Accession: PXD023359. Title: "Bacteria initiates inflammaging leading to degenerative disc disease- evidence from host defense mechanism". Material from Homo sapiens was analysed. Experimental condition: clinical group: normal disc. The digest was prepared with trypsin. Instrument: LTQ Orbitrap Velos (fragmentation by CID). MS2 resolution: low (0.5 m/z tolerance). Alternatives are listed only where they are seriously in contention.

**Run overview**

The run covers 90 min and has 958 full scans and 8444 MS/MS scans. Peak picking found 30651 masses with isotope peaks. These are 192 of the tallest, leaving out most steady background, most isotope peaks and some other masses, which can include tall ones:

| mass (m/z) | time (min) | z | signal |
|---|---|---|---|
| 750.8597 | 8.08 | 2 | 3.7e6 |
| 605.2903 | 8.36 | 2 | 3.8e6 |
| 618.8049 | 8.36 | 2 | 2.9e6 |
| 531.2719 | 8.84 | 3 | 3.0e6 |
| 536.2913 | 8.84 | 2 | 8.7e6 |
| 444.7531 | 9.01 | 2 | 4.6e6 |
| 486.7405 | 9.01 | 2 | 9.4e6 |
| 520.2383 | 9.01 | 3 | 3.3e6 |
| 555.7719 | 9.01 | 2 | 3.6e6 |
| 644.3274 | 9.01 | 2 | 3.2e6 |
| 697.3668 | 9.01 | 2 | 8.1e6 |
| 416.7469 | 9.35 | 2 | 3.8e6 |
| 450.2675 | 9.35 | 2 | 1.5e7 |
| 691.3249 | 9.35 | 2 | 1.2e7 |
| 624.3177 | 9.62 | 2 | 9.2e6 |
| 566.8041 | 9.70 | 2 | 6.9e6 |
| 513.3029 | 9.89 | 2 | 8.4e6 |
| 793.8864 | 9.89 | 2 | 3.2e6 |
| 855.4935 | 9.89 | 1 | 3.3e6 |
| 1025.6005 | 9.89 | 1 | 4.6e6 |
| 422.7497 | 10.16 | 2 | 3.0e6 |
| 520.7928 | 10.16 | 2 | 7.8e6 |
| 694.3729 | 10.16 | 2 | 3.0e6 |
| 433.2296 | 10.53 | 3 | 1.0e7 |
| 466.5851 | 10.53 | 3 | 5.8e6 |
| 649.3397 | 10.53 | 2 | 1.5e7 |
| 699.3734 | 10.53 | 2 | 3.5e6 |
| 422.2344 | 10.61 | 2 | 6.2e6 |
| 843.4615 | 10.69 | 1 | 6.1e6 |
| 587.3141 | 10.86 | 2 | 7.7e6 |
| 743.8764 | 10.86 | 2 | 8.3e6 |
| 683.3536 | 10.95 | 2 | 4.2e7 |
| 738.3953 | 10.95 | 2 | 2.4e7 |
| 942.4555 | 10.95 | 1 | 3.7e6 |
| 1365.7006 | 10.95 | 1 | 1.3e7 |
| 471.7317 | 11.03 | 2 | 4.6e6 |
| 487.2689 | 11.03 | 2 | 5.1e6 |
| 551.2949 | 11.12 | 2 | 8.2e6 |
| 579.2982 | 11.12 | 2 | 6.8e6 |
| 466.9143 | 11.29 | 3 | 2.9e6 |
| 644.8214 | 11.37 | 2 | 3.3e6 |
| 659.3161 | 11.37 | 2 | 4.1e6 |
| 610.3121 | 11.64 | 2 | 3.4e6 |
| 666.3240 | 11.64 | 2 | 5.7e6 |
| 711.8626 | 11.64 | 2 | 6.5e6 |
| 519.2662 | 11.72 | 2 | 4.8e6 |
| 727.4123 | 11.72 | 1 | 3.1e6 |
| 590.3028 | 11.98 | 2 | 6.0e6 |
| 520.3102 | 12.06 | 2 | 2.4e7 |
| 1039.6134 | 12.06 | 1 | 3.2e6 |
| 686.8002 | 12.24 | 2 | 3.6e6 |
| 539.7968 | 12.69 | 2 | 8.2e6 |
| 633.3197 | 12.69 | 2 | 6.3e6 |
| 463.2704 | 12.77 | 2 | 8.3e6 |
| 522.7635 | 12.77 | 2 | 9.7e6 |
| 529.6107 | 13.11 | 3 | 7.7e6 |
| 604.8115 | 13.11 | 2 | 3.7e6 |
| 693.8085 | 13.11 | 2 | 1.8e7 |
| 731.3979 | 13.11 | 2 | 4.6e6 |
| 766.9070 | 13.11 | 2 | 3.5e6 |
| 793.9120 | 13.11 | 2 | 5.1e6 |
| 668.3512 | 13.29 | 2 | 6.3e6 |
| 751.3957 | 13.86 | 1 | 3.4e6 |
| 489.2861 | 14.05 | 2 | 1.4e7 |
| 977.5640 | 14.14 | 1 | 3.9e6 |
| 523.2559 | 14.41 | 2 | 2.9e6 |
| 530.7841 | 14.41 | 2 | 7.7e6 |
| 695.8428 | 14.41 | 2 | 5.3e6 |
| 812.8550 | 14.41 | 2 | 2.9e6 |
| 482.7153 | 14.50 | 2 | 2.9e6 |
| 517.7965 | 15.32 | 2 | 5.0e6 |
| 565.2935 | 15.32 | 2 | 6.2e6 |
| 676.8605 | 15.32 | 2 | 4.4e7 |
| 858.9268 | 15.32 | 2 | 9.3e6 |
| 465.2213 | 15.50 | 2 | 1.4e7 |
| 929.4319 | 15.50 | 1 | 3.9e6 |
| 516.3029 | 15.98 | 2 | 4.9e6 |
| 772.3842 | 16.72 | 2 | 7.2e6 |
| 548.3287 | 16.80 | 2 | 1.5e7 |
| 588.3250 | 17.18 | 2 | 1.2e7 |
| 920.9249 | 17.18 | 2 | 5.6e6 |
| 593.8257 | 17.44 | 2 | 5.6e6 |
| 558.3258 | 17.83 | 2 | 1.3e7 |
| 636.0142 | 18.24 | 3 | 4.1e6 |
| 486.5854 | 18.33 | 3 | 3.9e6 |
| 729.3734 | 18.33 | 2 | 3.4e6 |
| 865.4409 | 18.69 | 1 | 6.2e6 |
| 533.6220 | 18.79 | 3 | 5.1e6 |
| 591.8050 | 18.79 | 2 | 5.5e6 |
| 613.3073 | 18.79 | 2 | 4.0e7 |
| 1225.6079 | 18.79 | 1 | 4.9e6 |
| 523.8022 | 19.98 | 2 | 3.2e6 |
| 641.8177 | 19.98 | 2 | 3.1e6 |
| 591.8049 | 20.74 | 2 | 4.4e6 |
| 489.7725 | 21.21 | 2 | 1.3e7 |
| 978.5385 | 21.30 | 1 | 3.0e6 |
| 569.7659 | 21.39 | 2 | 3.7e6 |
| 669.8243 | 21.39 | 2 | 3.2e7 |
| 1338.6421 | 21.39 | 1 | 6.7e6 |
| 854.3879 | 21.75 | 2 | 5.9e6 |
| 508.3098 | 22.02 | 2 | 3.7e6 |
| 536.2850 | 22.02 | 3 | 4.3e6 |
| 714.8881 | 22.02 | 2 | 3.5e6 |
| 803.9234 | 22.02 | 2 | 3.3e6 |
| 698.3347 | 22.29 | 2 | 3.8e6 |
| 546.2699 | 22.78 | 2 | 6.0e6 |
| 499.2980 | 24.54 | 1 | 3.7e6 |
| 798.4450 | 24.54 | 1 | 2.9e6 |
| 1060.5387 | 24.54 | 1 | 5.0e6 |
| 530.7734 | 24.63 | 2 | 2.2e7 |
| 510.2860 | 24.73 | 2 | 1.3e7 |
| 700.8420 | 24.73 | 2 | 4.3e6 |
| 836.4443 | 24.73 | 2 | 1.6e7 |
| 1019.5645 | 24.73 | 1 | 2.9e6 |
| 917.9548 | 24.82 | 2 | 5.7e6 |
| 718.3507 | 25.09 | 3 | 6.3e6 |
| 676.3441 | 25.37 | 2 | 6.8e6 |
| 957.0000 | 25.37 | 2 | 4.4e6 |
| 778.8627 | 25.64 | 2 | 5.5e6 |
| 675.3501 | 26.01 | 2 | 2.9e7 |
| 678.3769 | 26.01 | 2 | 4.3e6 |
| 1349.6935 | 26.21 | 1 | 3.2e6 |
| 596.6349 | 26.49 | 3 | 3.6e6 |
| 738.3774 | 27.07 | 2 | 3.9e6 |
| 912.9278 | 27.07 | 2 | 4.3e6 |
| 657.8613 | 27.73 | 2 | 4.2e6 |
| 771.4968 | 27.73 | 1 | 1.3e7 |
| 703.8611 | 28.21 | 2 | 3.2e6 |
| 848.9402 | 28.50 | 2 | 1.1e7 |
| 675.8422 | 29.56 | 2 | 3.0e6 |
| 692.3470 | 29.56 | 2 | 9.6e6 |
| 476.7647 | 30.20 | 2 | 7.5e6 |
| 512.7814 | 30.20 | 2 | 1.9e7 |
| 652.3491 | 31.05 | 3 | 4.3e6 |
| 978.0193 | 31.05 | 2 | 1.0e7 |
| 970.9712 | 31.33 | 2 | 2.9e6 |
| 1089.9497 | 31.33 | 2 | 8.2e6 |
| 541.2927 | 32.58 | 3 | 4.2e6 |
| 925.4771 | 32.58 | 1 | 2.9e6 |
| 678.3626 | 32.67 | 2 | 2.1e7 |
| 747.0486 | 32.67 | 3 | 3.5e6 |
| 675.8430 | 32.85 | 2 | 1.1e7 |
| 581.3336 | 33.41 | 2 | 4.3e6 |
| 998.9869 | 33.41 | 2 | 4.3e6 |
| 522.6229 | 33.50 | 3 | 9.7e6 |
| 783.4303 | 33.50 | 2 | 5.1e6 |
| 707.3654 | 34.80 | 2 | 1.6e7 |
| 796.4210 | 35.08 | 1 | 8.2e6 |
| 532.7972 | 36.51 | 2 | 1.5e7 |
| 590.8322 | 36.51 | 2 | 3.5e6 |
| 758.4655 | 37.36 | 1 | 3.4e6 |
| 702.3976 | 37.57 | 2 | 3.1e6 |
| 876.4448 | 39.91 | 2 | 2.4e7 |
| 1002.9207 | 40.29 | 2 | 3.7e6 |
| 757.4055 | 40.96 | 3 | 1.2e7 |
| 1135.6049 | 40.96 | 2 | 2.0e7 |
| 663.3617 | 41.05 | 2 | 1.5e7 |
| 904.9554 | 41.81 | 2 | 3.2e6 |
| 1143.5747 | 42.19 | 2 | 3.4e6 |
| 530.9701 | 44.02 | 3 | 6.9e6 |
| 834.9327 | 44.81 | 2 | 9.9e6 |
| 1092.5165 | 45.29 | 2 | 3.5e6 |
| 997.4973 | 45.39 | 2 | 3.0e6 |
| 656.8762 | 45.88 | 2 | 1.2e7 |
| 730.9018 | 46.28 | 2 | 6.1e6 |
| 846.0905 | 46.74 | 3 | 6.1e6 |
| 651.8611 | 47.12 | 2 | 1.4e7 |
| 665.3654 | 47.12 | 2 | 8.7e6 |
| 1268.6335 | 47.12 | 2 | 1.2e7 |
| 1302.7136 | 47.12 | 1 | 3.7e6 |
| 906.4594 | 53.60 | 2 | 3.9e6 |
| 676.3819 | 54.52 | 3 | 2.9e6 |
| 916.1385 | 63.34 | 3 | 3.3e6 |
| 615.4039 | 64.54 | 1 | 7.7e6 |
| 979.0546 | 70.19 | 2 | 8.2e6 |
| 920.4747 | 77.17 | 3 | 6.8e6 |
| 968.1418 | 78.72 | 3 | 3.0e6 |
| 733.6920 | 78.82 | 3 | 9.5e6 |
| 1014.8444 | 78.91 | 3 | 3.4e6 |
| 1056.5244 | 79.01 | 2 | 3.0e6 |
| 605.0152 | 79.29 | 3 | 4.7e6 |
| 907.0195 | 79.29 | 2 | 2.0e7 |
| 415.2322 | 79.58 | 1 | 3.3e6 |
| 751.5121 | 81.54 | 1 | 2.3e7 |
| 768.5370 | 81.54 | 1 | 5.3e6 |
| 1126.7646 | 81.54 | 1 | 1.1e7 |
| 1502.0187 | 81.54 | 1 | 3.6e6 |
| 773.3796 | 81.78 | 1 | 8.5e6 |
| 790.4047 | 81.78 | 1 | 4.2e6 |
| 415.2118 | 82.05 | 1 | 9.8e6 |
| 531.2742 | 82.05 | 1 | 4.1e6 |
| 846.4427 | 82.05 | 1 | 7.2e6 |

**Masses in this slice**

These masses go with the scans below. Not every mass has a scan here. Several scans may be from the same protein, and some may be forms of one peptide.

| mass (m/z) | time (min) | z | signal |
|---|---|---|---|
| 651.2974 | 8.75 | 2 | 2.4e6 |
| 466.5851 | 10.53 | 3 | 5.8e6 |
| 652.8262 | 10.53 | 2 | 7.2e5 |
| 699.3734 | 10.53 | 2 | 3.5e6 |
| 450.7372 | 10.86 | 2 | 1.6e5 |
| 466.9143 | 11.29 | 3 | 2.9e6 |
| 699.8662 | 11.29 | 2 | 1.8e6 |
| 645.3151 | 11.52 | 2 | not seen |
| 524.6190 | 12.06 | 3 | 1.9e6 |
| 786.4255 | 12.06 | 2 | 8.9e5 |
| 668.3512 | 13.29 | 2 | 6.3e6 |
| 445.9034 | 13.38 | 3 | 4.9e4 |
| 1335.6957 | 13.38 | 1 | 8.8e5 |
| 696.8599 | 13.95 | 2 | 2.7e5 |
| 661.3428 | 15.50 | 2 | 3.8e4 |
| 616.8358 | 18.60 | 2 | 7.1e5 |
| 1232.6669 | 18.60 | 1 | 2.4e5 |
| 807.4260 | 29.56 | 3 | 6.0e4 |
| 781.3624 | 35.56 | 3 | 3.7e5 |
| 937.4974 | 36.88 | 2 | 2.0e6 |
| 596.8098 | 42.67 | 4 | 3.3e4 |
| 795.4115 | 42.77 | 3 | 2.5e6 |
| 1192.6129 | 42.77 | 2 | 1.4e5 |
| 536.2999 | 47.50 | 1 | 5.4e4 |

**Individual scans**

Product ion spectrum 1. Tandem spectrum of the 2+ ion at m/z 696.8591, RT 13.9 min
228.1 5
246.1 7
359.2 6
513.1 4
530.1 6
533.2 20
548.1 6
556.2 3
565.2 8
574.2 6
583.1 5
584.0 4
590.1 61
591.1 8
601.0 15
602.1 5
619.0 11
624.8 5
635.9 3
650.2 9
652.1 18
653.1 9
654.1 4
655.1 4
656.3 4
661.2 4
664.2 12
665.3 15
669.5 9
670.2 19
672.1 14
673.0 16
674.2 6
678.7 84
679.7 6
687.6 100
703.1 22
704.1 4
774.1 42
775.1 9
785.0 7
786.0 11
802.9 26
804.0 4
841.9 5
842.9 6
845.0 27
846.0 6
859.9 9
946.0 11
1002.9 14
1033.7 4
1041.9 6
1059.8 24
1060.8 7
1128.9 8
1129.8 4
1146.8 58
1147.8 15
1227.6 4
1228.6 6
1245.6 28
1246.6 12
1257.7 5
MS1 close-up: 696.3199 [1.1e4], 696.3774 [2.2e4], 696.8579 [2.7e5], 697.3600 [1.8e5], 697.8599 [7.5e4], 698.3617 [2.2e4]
Proposed sequence: (+57.02)-STSGGTAALGC(+71.04)LVK
Assignment confidence: 60%
Protein: Immunoglobulin gamma-1 heavy chain (P0DOX5) (or a close relative), if the peptide is right
Explained peaks:
359.2  y3
530.1  b6-H2O
533.2  y4
548.1  b6
565.2  y12-H2O²⁺
590.1  y5
601.0  b7-H2O
602.1  b7-H2O isotope
619.0  b7
624.8  y13²⁺
672.1  b8-H2O
687.6  p-H2O²⁺
703.1  y6
704.1  y6 isotope
774.1  y7
775.1  y7 isotope
802.9  b9
804.0  b9 isotope
845.0  y8
846.0  y8 isotope

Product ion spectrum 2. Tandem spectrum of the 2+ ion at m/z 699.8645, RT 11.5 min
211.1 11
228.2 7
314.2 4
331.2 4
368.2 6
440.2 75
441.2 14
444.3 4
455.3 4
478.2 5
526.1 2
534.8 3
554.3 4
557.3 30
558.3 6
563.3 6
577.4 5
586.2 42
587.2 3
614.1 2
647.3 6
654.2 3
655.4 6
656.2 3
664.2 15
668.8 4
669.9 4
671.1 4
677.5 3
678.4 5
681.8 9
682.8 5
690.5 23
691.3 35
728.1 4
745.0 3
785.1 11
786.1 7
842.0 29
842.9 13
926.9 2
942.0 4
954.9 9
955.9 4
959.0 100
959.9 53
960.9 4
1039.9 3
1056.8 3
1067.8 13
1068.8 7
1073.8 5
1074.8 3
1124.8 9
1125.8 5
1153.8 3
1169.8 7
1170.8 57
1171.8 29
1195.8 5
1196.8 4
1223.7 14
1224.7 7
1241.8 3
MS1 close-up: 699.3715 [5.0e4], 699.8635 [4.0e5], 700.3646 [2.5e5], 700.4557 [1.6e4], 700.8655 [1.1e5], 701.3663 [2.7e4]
Proposed sequence: ARPN(+0.98)C(+71.04)GGNLLGVR
Assignment confidence: 90%
Protein: Aggrecan core protein (ACAN, P16112)
Explained peaks:
211.1  b2-NH3
228.2  b2
314.2  y3-NH3
331.2  y3
440.2  b4
441.2  b4 isotope
444.3  y4
557.3  y5
558.3  y5 isotope
586.2  y11²⁺ or a5
654.2  b6-NH3
664.2  y12²⁺
691.3  p-H2O²⁺

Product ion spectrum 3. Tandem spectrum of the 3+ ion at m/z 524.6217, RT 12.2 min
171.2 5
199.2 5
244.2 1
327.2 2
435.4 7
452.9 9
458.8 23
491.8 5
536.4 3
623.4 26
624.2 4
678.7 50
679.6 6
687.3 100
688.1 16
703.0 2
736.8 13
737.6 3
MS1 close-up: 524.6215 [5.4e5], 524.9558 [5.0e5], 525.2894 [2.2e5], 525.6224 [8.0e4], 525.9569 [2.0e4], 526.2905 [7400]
Proposed sequence: VVQC(+71.04)SDLGLDKVPK
Assignment confidence: 90%
Protein: Decorin (DCN, P07585)
Explained peaks:
171.2  a2
199.2  b2
244.2  y2
327.2  b3
435.4  y8²⁺
452.9  y12-H2O³⁺
458.8  y12³⁺
491.8  y13³⁺
536.4  y10²⁺
623.4  y11²⁺
687.3  y12²⁺
736.8  y13²⁺

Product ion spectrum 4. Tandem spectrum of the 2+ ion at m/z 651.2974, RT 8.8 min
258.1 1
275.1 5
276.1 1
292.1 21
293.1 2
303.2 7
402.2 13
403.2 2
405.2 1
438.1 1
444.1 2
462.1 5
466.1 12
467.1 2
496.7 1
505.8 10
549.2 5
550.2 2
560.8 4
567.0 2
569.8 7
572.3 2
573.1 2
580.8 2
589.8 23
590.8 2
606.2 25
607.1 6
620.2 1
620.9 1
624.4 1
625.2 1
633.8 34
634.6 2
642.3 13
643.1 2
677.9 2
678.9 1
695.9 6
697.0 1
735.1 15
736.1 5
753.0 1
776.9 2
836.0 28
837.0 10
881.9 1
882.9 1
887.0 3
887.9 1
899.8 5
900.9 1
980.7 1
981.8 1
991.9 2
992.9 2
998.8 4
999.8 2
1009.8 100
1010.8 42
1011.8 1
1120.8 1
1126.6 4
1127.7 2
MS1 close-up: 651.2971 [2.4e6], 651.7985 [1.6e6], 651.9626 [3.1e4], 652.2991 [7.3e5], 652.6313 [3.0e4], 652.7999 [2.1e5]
Proposed sequence: YQC(+71.04)TEGFVQR
Assignment confidence: 99%
Protein: Aggrecan core protein (ACAN, P16112)
Explained peaks:
275.1  b2-NH3
292.1  b2
303.2  y2
402.2  y3
403.2  y3 isotope
466.1  b3
467.1  b3 isotope
505.8  y8²⁺
560.8  y9-H2O²⁺
567.0  b4
569.8  y9²⁺
606.2  y5
607.1  y5 isotope
642.3  p-H2O²⁺
735.1  b6-H2O or y6

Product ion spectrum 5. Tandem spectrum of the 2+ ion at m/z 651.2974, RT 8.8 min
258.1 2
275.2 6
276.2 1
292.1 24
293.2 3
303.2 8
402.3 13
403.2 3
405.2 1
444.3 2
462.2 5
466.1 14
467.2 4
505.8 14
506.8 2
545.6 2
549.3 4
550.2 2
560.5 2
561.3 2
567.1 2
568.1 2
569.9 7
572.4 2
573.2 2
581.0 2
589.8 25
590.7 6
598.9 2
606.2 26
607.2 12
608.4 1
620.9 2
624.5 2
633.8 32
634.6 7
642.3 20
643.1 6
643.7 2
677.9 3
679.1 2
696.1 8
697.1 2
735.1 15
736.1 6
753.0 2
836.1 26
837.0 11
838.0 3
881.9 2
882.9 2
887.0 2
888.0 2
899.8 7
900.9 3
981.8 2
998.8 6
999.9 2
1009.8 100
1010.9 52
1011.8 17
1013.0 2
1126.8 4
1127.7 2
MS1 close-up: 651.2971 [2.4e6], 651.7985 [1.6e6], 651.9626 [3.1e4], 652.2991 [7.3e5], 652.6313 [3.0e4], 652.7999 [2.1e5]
Same precursor as scan 4 and at about the same time. Recurring here: that scan's b2, b3, b4, y2, y3, y5, y8²⁺ and y9²⁺.
Proposed sequence: YQC(+71.04)TEGFVQR
Assignment confidence: 99%
Protein: Aggrecan core protein (ACAN, P16112)
Explained peaks:
275.2  b2-NH3
292.1  b2
303.2  y2
402.3  y3
403.2  y3 isotope
466.1  b3
467.2  b3 isotope
505.8  y8²⁺
567.1  b4
569.9  y9²⁺
606.2  y5
607.2  y5 isotope
642.3  p-H2O²⁺
696.1  b5
697.1  b5 isotope
735.1  b6-H2O or y6
836.1  y7
837.0  y7 isotope

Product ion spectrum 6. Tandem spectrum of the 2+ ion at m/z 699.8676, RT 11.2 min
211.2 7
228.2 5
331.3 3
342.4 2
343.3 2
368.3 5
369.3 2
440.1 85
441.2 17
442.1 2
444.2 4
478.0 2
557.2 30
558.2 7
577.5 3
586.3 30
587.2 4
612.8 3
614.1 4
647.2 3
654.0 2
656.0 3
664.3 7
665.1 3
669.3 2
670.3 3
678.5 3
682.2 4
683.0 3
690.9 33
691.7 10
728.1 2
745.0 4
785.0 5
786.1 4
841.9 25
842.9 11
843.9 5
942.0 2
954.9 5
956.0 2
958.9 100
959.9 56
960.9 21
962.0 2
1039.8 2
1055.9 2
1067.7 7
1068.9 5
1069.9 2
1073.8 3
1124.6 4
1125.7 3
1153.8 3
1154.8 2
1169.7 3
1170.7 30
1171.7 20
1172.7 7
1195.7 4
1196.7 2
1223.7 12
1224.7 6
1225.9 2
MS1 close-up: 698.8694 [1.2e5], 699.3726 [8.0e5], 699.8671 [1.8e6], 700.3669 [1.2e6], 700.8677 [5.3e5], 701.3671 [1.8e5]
The same precursor as scan 2 and at about the same time. The peaks in common include that scan's b2, b4, y3, y4 and y5.
Proposed sequence: ARPN(+0.98)C(+71.04)GGNLLGVR
Assignment confidence: 75%
Other possibilities: ARPNC(+71.04)GGN(+0.98)LLGVR, probability 15%
The doubt is over which residue is modified.
Protein: Aggrecan core protein (ACAN, P16112)
Explained peaks for the leading candidate:
211.2  b2-NH3
228.2  b2
331.3  y3
440.1  b4
441.2  b4 isotope
444.2  y4
557.2  y5
558.2  y5 isotope
586.3  a5 or y11²⁺
690.9  p-H2O²⁺

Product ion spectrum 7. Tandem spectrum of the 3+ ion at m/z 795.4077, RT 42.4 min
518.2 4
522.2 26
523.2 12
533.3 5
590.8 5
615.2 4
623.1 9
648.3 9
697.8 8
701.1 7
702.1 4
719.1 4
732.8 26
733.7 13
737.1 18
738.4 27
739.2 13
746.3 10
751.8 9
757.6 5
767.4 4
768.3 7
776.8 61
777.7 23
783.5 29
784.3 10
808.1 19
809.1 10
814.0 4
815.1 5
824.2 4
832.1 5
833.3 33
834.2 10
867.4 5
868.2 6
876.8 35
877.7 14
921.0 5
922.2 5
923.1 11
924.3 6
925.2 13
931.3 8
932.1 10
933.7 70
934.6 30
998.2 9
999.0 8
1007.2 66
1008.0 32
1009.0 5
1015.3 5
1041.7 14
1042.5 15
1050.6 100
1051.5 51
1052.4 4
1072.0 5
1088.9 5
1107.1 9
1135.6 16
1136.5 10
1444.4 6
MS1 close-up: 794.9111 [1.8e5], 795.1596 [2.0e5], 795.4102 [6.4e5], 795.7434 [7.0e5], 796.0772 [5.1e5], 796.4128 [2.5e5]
Proposed sequence: LGLSFNSISAVDN(+0.98)GSLANTPHLR
Assignment confidence: 90%
Other possibilities: LGLSFNSISAVDNGSLAN(+0.98)TPHLR, probability 5%
The doubt is over which residue is modified.
Protein: Decorin (DCN, P07585)
Explained peaks for the leading candidate:
522.2  y4
523.2  y4 isotope
533.3  y10²⁺
590.8  y11²⁺
615.2  b6-NH3
623.1  y5
648.3  y12²⁺
697.8  y13²⁺
719.1  b7
737.1  y6
757.6  y22³⁺
776.8  y15²⁺
808.1  y7
809.1  y7 isotope
832.1  b8
833.3  y16²⁺
876.8  y17²⁺
932.1  b19²⁺
933.7  y18²⁺
1007.2  y19²⁺
1050.6  y20²⁺

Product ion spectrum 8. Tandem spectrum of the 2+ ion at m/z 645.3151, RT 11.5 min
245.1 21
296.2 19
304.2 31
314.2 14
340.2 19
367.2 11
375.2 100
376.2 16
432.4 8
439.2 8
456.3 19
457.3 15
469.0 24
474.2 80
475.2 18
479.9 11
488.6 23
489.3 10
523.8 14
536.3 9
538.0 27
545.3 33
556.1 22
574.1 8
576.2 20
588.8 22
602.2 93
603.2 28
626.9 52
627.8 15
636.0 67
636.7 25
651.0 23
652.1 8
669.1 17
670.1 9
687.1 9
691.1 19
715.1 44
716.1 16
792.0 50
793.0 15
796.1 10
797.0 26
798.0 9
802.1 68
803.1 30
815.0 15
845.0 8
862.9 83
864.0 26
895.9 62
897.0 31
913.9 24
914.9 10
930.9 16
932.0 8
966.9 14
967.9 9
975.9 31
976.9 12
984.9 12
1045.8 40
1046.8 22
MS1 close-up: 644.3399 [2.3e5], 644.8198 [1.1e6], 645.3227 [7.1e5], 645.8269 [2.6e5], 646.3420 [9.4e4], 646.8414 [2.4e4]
Proposed sequence: ELDESLQVAER at M+1
Assignment confidence: 80%
Other possibilities: ELDESLQ(+0.98)VAER, probability 10%
Protein: Clusterin (CLU, P10909)
Explained peaks for the leading candidate:
304.2  y2
340.2  b3-H2O
375.2  y3
376.2  y3 isotope
456.3  y4-H2O
469.0  b4-H2O
474.2  y4
475.2  y4 isotope
523.8  y9²⁺
556.1  b5-H2O
574.1  b5
602.2  y5
603.2  y5 isotope
636.0  p-H2O²⁺
687.1  b6
715.1  y6
716.1  y6 isotope
802.1  y7
803.1  y7 isotope

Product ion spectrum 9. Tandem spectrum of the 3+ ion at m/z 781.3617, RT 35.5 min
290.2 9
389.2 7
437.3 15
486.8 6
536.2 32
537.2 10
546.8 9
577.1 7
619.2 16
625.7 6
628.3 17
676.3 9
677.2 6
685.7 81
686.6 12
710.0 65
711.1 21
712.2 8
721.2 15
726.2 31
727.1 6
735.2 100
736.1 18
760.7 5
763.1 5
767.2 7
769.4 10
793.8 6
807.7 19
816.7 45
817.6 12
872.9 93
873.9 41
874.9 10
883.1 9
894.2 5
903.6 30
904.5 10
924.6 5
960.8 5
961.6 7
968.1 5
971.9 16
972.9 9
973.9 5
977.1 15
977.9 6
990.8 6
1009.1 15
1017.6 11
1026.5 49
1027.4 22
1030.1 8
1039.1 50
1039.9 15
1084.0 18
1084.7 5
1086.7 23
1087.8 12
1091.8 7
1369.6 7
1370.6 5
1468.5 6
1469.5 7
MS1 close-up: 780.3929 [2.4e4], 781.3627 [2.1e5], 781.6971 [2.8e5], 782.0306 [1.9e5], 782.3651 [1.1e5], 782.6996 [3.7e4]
Proposed sequence: TYGVRPSTETYDVYC(+71.04)FVDR
Assignment confidence: 99%
Protein: Aggrecan core protein (ACAN, P16112)
Explained peaks:
290.2  y2
389.2  y3
437.3  y6²⁺
536.2  y4
537.2  y4 isotope
546.8  b10²⁺
577.1  b5
619.2  b11-H2O²⁺
625.7  y9²⁺
628.3  b11²⁺
676.3  y10²⁺
685.7  b12²⁺
710.0  y5
711.1  y5 isotope
726.2  b13-H2O²⁺
735.2  b13²⁺
807.7  b14-H2O²⁺
816.7  b14²⁺
872.9  y6
873.9  y6 isotope
883.1  y14²⁺
903.6  b15²⁺
961.6  y15²⁺
977.1  b16²⁺
1026.5  b17²⁺
1039.1  y17²⁺
1084.0  b18²⁺
1469.5  b13

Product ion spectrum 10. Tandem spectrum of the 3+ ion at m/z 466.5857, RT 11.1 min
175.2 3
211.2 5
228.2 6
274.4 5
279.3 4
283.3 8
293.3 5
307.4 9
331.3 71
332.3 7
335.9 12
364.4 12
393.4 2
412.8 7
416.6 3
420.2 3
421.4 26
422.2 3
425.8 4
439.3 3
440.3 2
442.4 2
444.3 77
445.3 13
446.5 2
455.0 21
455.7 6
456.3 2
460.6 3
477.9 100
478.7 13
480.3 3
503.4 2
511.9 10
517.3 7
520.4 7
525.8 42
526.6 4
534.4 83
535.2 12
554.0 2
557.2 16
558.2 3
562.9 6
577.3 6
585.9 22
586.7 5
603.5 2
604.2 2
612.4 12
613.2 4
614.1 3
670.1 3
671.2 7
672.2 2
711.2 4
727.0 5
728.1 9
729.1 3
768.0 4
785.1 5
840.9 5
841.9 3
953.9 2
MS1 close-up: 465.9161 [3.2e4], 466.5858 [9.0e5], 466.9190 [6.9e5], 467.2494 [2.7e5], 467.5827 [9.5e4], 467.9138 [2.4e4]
Relative to scan 2, this peptide measures about 0.98 Da lighter. The peaks in common include that scan's b2, y3, y4 and y5.
Proposed sequence: ARPNC(+71.04)GGNLLGVR
Assignment confidence: 99%
Protein: Aggrecan core protein (ACAN, P16112)
Explained peaks:
175.2  y1
228.2  b2
307.4  b5²⁺
331.3  y3
335.9  b6²⁺ or y6²⁺
364.4  b7²⁺ or y7²⁺
393.4  y8²⁺
421.4  b8²⁺
439.3  b4
444.3  y4
445.3  y4 isotope
477.9  b9²⁺
480.3  y9²⁺
534.4  b10²⁺
557.2  y5
558.2  y5 isotope
562.9  b11²⁺
585.9  y11²⁺
612.4  b12²⁺
670.1  b6
728.1  y7
729.1  y7 isotope

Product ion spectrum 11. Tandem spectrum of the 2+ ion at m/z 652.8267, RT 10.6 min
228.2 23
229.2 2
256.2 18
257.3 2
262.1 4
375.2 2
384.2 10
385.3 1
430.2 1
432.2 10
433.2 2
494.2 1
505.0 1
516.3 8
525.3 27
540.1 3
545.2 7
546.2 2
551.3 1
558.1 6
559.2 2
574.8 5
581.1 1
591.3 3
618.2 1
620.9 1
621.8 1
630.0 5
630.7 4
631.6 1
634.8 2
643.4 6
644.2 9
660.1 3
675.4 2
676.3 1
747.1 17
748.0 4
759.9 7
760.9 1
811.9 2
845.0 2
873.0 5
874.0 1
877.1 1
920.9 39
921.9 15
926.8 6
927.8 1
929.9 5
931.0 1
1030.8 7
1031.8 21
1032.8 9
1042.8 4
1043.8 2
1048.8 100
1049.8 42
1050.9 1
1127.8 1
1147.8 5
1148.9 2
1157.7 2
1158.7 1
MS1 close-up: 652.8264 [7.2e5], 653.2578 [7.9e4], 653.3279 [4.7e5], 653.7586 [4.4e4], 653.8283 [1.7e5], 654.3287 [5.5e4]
Proposed sequence: (+57.02)-VVQC(+71.04)SDLGLDK
Assignment confidence: 80%
Protein: Decorin (DCN, P07585), if the peptide is right
Explained peaks:
228.2  a2
256.2  b2
262.1  y2
375.2  y3
384.2  b3
385.3  b3 isotope
432.2  y4
433.2  y4 isotope
516.3  y9-H2O²⁺
525.3  y9²⁺
540.1  b4-H2O
545.2  y5
546.2  y5 isotope
558.1  b4
559.2  b4 isotope
574.8  y10²⁺
660.1  y6
747.1  y7
748.0  y7 isotope

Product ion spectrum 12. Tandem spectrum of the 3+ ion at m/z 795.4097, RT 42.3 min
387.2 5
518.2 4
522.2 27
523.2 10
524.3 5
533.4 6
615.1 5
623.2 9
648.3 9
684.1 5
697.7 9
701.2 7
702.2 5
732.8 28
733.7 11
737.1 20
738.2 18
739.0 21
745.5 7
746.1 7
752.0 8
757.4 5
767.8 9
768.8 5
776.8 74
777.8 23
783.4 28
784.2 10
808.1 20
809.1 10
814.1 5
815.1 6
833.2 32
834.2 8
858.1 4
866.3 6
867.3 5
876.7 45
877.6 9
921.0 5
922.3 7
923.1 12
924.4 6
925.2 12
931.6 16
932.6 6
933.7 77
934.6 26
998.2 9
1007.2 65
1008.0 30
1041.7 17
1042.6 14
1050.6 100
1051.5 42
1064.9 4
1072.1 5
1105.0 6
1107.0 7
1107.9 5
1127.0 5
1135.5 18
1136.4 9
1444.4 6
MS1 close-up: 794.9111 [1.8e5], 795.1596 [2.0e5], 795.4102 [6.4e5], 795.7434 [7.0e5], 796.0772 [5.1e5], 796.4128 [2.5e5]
Same precursor as scan 7 and at about the same time. Shared peaks include that scan's y12²⁺, y13²⁺, y15²⁺, y16²⁺, y17²⁺, y18²⁺, y19²⁺ and y20²⁺.
Proposed sequence: LGLSFNSISAVDN(+0.98)GSLANTPHLR
Assignment confidence: 60%
Other possibilities: LGLSFNSISAVDNGSLANTPHLR at M+1, probability 35%; LGLSFNSISAVDNGSLAN(+0.98)TPHLR, probability 5%
Protein: Decorin (DCN, P07585)
Explained peaks for the leading candidate:
522.2  y4
523.2  y4 isotope
533.4  y10²⁺
615.1  b6-NH3
623.2  y5
648.3  y12²⁺
697.7  y13²⁺
737.1  y6
767.8  y15-H2O²⁺
776.8  y15²⁺
808.1  y7
809.1  y7 isotope
833.2  y16²⁺
876.7  y17²⁺
931.6  b19²⁺
933.7  y18²⁺
1007.2  y19²⁺
1050.6  y20²⁺
1127.0  y22-H2O²⁺

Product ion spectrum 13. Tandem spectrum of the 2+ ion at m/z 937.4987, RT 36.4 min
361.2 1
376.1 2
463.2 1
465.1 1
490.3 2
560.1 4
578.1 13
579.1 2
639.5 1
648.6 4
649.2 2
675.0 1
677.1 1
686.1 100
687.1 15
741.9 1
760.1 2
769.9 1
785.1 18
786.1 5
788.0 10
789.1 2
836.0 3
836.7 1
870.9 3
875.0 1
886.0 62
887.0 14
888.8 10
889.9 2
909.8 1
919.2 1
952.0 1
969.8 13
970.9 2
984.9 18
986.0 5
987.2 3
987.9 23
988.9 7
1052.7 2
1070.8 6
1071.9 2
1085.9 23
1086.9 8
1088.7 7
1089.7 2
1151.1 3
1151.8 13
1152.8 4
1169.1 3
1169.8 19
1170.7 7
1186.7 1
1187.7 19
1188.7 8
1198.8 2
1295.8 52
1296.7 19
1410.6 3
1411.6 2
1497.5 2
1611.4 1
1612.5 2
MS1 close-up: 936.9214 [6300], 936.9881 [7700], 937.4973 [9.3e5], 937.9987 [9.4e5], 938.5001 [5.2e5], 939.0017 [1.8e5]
Proposed sequence: LFDSDPITVTVPVEVSR
Assignment confidence: 99%
Protein: Clusterin (CLU, P10909)
Explained peaks:
361.2  y3
376.1  b3
490.3  y4
560.1  b5-H2O
578.1  b5
579.1  b5 isotope
686.1  y6
687.1  y6 isotope
785.1  y7
786.1  y7 isotope
788.0  b7
789.1  b7 isotope
886.0  y8
887.0  y8 isotope

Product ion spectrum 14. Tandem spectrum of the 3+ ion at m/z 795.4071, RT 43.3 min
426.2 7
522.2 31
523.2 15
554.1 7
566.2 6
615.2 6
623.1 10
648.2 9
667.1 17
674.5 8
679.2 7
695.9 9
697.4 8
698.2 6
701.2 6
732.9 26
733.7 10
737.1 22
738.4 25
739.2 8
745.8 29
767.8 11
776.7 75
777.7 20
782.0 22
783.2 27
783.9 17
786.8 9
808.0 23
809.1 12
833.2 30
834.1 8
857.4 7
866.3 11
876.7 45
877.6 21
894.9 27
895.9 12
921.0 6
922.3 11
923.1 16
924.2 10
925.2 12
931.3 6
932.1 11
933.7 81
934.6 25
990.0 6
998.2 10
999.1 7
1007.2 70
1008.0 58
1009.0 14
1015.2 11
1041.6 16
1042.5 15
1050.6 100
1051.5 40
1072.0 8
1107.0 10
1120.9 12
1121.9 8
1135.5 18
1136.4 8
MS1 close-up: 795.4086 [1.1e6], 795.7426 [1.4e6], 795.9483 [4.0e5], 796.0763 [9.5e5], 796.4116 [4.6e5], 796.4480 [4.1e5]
Proposed sequence: LGLSFNSISAVDNGSLANTPHLR at M+1
Assignment confidence: 65%
Other possibilities: LGLSFNSISAVDN(+0.98)GSLANTPHLR, probability 10%; LGLSFNSISAVDNGSLAN(+0.98)TPHLR, probability 10%
Protein: Decorin (DCN, P07585), if the peptide is right
Explained peaks for the leading candidate:
522.2  y4
615.2  b6-NH3
623.1  y5
679.2  b14-H2O²⁺
697.4  y13²⁺
701.2  b7-H2O
732.9  y14²⁺
737.1  y6
738.4  y21³⁺
776.7  y15²⁺
808.0  y7
809.1  y7 isotope
833.2  y16²⁺
876.7  y17²⁺
922.3  b19-H2O²⁺
931.3  b19²⁺
933.7  y18²⁺
1007.2  y19²⁺
1050.6  y20²⁺
1107.0  y21²⁺
1135.5  y22²⁺

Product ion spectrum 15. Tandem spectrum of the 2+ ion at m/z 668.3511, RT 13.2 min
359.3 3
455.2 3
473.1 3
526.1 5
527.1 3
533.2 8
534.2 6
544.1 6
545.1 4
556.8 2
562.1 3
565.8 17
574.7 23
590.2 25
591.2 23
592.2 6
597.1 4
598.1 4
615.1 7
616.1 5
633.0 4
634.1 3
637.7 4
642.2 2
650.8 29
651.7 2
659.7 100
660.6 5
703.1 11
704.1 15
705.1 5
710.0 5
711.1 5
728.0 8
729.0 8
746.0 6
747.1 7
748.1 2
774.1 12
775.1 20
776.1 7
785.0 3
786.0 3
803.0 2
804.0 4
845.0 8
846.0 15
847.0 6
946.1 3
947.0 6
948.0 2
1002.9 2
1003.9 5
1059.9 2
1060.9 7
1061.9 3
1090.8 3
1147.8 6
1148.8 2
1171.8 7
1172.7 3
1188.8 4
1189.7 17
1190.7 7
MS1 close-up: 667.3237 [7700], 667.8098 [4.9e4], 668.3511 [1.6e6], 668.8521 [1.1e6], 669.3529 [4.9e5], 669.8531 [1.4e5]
Proposed sequence: STSGGTAALGC(+71.04)LVK
Assignment confidence: 99%
Protein: Immunoglobulin gamma-1 heavy chain (P0DOX5) (or a close relative)
Explained peaks:
359.3  y3
473.1  b6-H2O
533.2  y4
544.1  b7-H2O
562.1  b7
574.7  y12²⁺
590.2  y5
615.1  b8-H2O
633.0  b8
703.1  y6
774.1  y7
845.0  y8
1189.7  b13
1190.7  b13 isotope

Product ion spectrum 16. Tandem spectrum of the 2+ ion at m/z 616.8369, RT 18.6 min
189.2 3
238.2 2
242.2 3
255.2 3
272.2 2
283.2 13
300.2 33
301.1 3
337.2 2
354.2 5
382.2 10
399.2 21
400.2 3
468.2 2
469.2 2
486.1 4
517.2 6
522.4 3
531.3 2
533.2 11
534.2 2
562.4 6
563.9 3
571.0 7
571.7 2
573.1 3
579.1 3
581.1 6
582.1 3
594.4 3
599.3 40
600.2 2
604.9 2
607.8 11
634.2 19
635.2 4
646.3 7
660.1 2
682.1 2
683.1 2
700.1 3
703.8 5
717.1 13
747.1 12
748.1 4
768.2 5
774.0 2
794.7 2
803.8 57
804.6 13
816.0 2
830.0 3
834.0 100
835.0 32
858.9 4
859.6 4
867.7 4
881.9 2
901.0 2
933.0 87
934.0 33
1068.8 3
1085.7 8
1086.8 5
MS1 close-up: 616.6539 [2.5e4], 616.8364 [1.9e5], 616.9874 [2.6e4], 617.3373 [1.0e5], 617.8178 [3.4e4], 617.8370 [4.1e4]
Proposed sequence: (+57.02)-NQVSLTC(+71.04)LVK
Assignment confidence: 85%
Protein: Immunoglobulin gamma-1 heavy chain (P0DOX5) (or a close relative)
Explained peaks:
283.2  b2-NH3
300.2  b2
382.2  b3-NH3
399.2  b3
400.2  b3 isotope
468.2  b4-H2O
469.2  b4-NH3
486.1  b4
531.3  y9²⁺
533.2  y4
534.2  y4 isotope
599.3  b5
600.2  b5 isotope
607.8  p-H2O²⁺
634.2  y5
635.2  y5 isotope
747.1  y6
748.1  y6 isotope
834.0  y7
835.0  y7 isotope

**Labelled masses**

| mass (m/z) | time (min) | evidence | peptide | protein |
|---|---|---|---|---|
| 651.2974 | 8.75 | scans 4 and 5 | YQC(+71.04)TEGFVQR | ACAN |
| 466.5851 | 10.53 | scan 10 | ARPNC(+71.04)GGNLLGVR | ACAN |
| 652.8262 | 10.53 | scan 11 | (+57.02)-VVQC(+71.04)SDLGLDK (uncertain) | DCN, if the peptide is right |
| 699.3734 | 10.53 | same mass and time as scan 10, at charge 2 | ARPNC(+71.04)GGNLLGVR | ACAN |
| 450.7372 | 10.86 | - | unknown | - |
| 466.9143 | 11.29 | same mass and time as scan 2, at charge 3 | ARPN(+0.98)C(+71.04)GGNLLGVR | ACAN |
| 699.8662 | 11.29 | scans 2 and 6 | ARPN(+0.98)C(+71.04)GGNLLGVR | ACAN |
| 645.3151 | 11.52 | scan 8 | ELDESLQVAER at M+1 (modification uncertain) | CLU |
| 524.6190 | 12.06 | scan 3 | VVQC(+71.04)SDLGLDKVPK | DCN |
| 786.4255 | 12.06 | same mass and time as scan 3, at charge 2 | VVQC(+71.04)SDLGLDKVPK | DCN |
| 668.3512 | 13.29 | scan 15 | STSGGTAALGC(+71.04)LVK | Immunoglobulin gamma-1 heavy chain (P0DOX5) (or a close relative) |
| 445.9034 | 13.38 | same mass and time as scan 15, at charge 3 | STSGGTAALGC(+71.04)LVK | Immunoglobulin gamma-1 heavy chain (P0DOX5) (or a close relative) |
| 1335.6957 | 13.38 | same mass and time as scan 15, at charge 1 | STSGGTAALGC(+71.04)LVK | Immunoglobulin gamma-1 heavy chain (P0DOX5) (or a close relative) |
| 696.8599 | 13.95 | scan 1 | (+57.02)-STSGGTAALGC(+71.04)LVK (uncertain) | Immunoglobulin gamma-1 heavy chain (P0DOX5) (or a close relative), if the peptide is right |
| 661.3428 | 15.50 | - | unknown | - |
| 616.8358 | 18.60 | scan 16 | (+57.02)-NQVSLTC(+71.04)LVK | Immunoglobulin gamma-1 heavy chain (P0DOX5) (or a close relative) |
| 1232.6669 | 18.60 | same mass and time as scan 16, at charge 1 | (+57.02)-NQVSLTC(+71.04)LVK | Immunoglobulin gamma-1 heavy chain (P0DOX5) (or a close relative) |
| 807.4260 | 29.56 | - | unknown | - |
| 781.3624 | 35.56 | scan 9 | TYGVRPSTETYDVYC(+71.04)FVDR | ACAN |
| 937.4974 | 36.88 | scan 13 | LFDSDPITVTVPVEVSR | CLU |
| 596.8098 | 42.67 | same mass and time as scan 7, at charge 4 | LGLSFNSISAVDN(+0.98)GSLANTPHLR (site uncertain) | DCN |
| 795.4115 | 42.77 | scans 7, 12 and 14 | LGLSFNSISAVDN(+0.98)GSLANTPHLR (site uncertain) | DCN |
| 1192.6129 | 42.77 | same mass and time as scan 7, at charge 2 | LGLSFNSISAVDN(+0.98)GSLANTPHLR (site uncertain) | DCN |
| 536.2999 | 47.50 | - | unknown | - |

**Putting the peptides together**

- Scans 2, 4, 5, 6, 9 and 10: 3 peptides of Aggrecan core protein (ACAN, P16112). These scans cover residues 314-326, 557-575 and 2474-2483 of its 2530 residues.
- Scans 3, 7 and 12: 2 peptides of Decorin (DCN, P07585). These scans cover residues 64-77 and 250-272 of its 359 residues. Scans 11 and 14 may belong here too.
- Scans 8 and 13: 2 peptides of Clusterin (CLU, P10909). These scans cover residues 326-336 and 409-425 of its 449 residues.
- Scans 15 and 16: 2 peptides of Immunoglobulin gamma-1 heavy chain (P0DOX5). These scans cover residues 136-149 and 363-372 of its 449 residues. Each could also come from a close relative. Scan 1 may belong here too.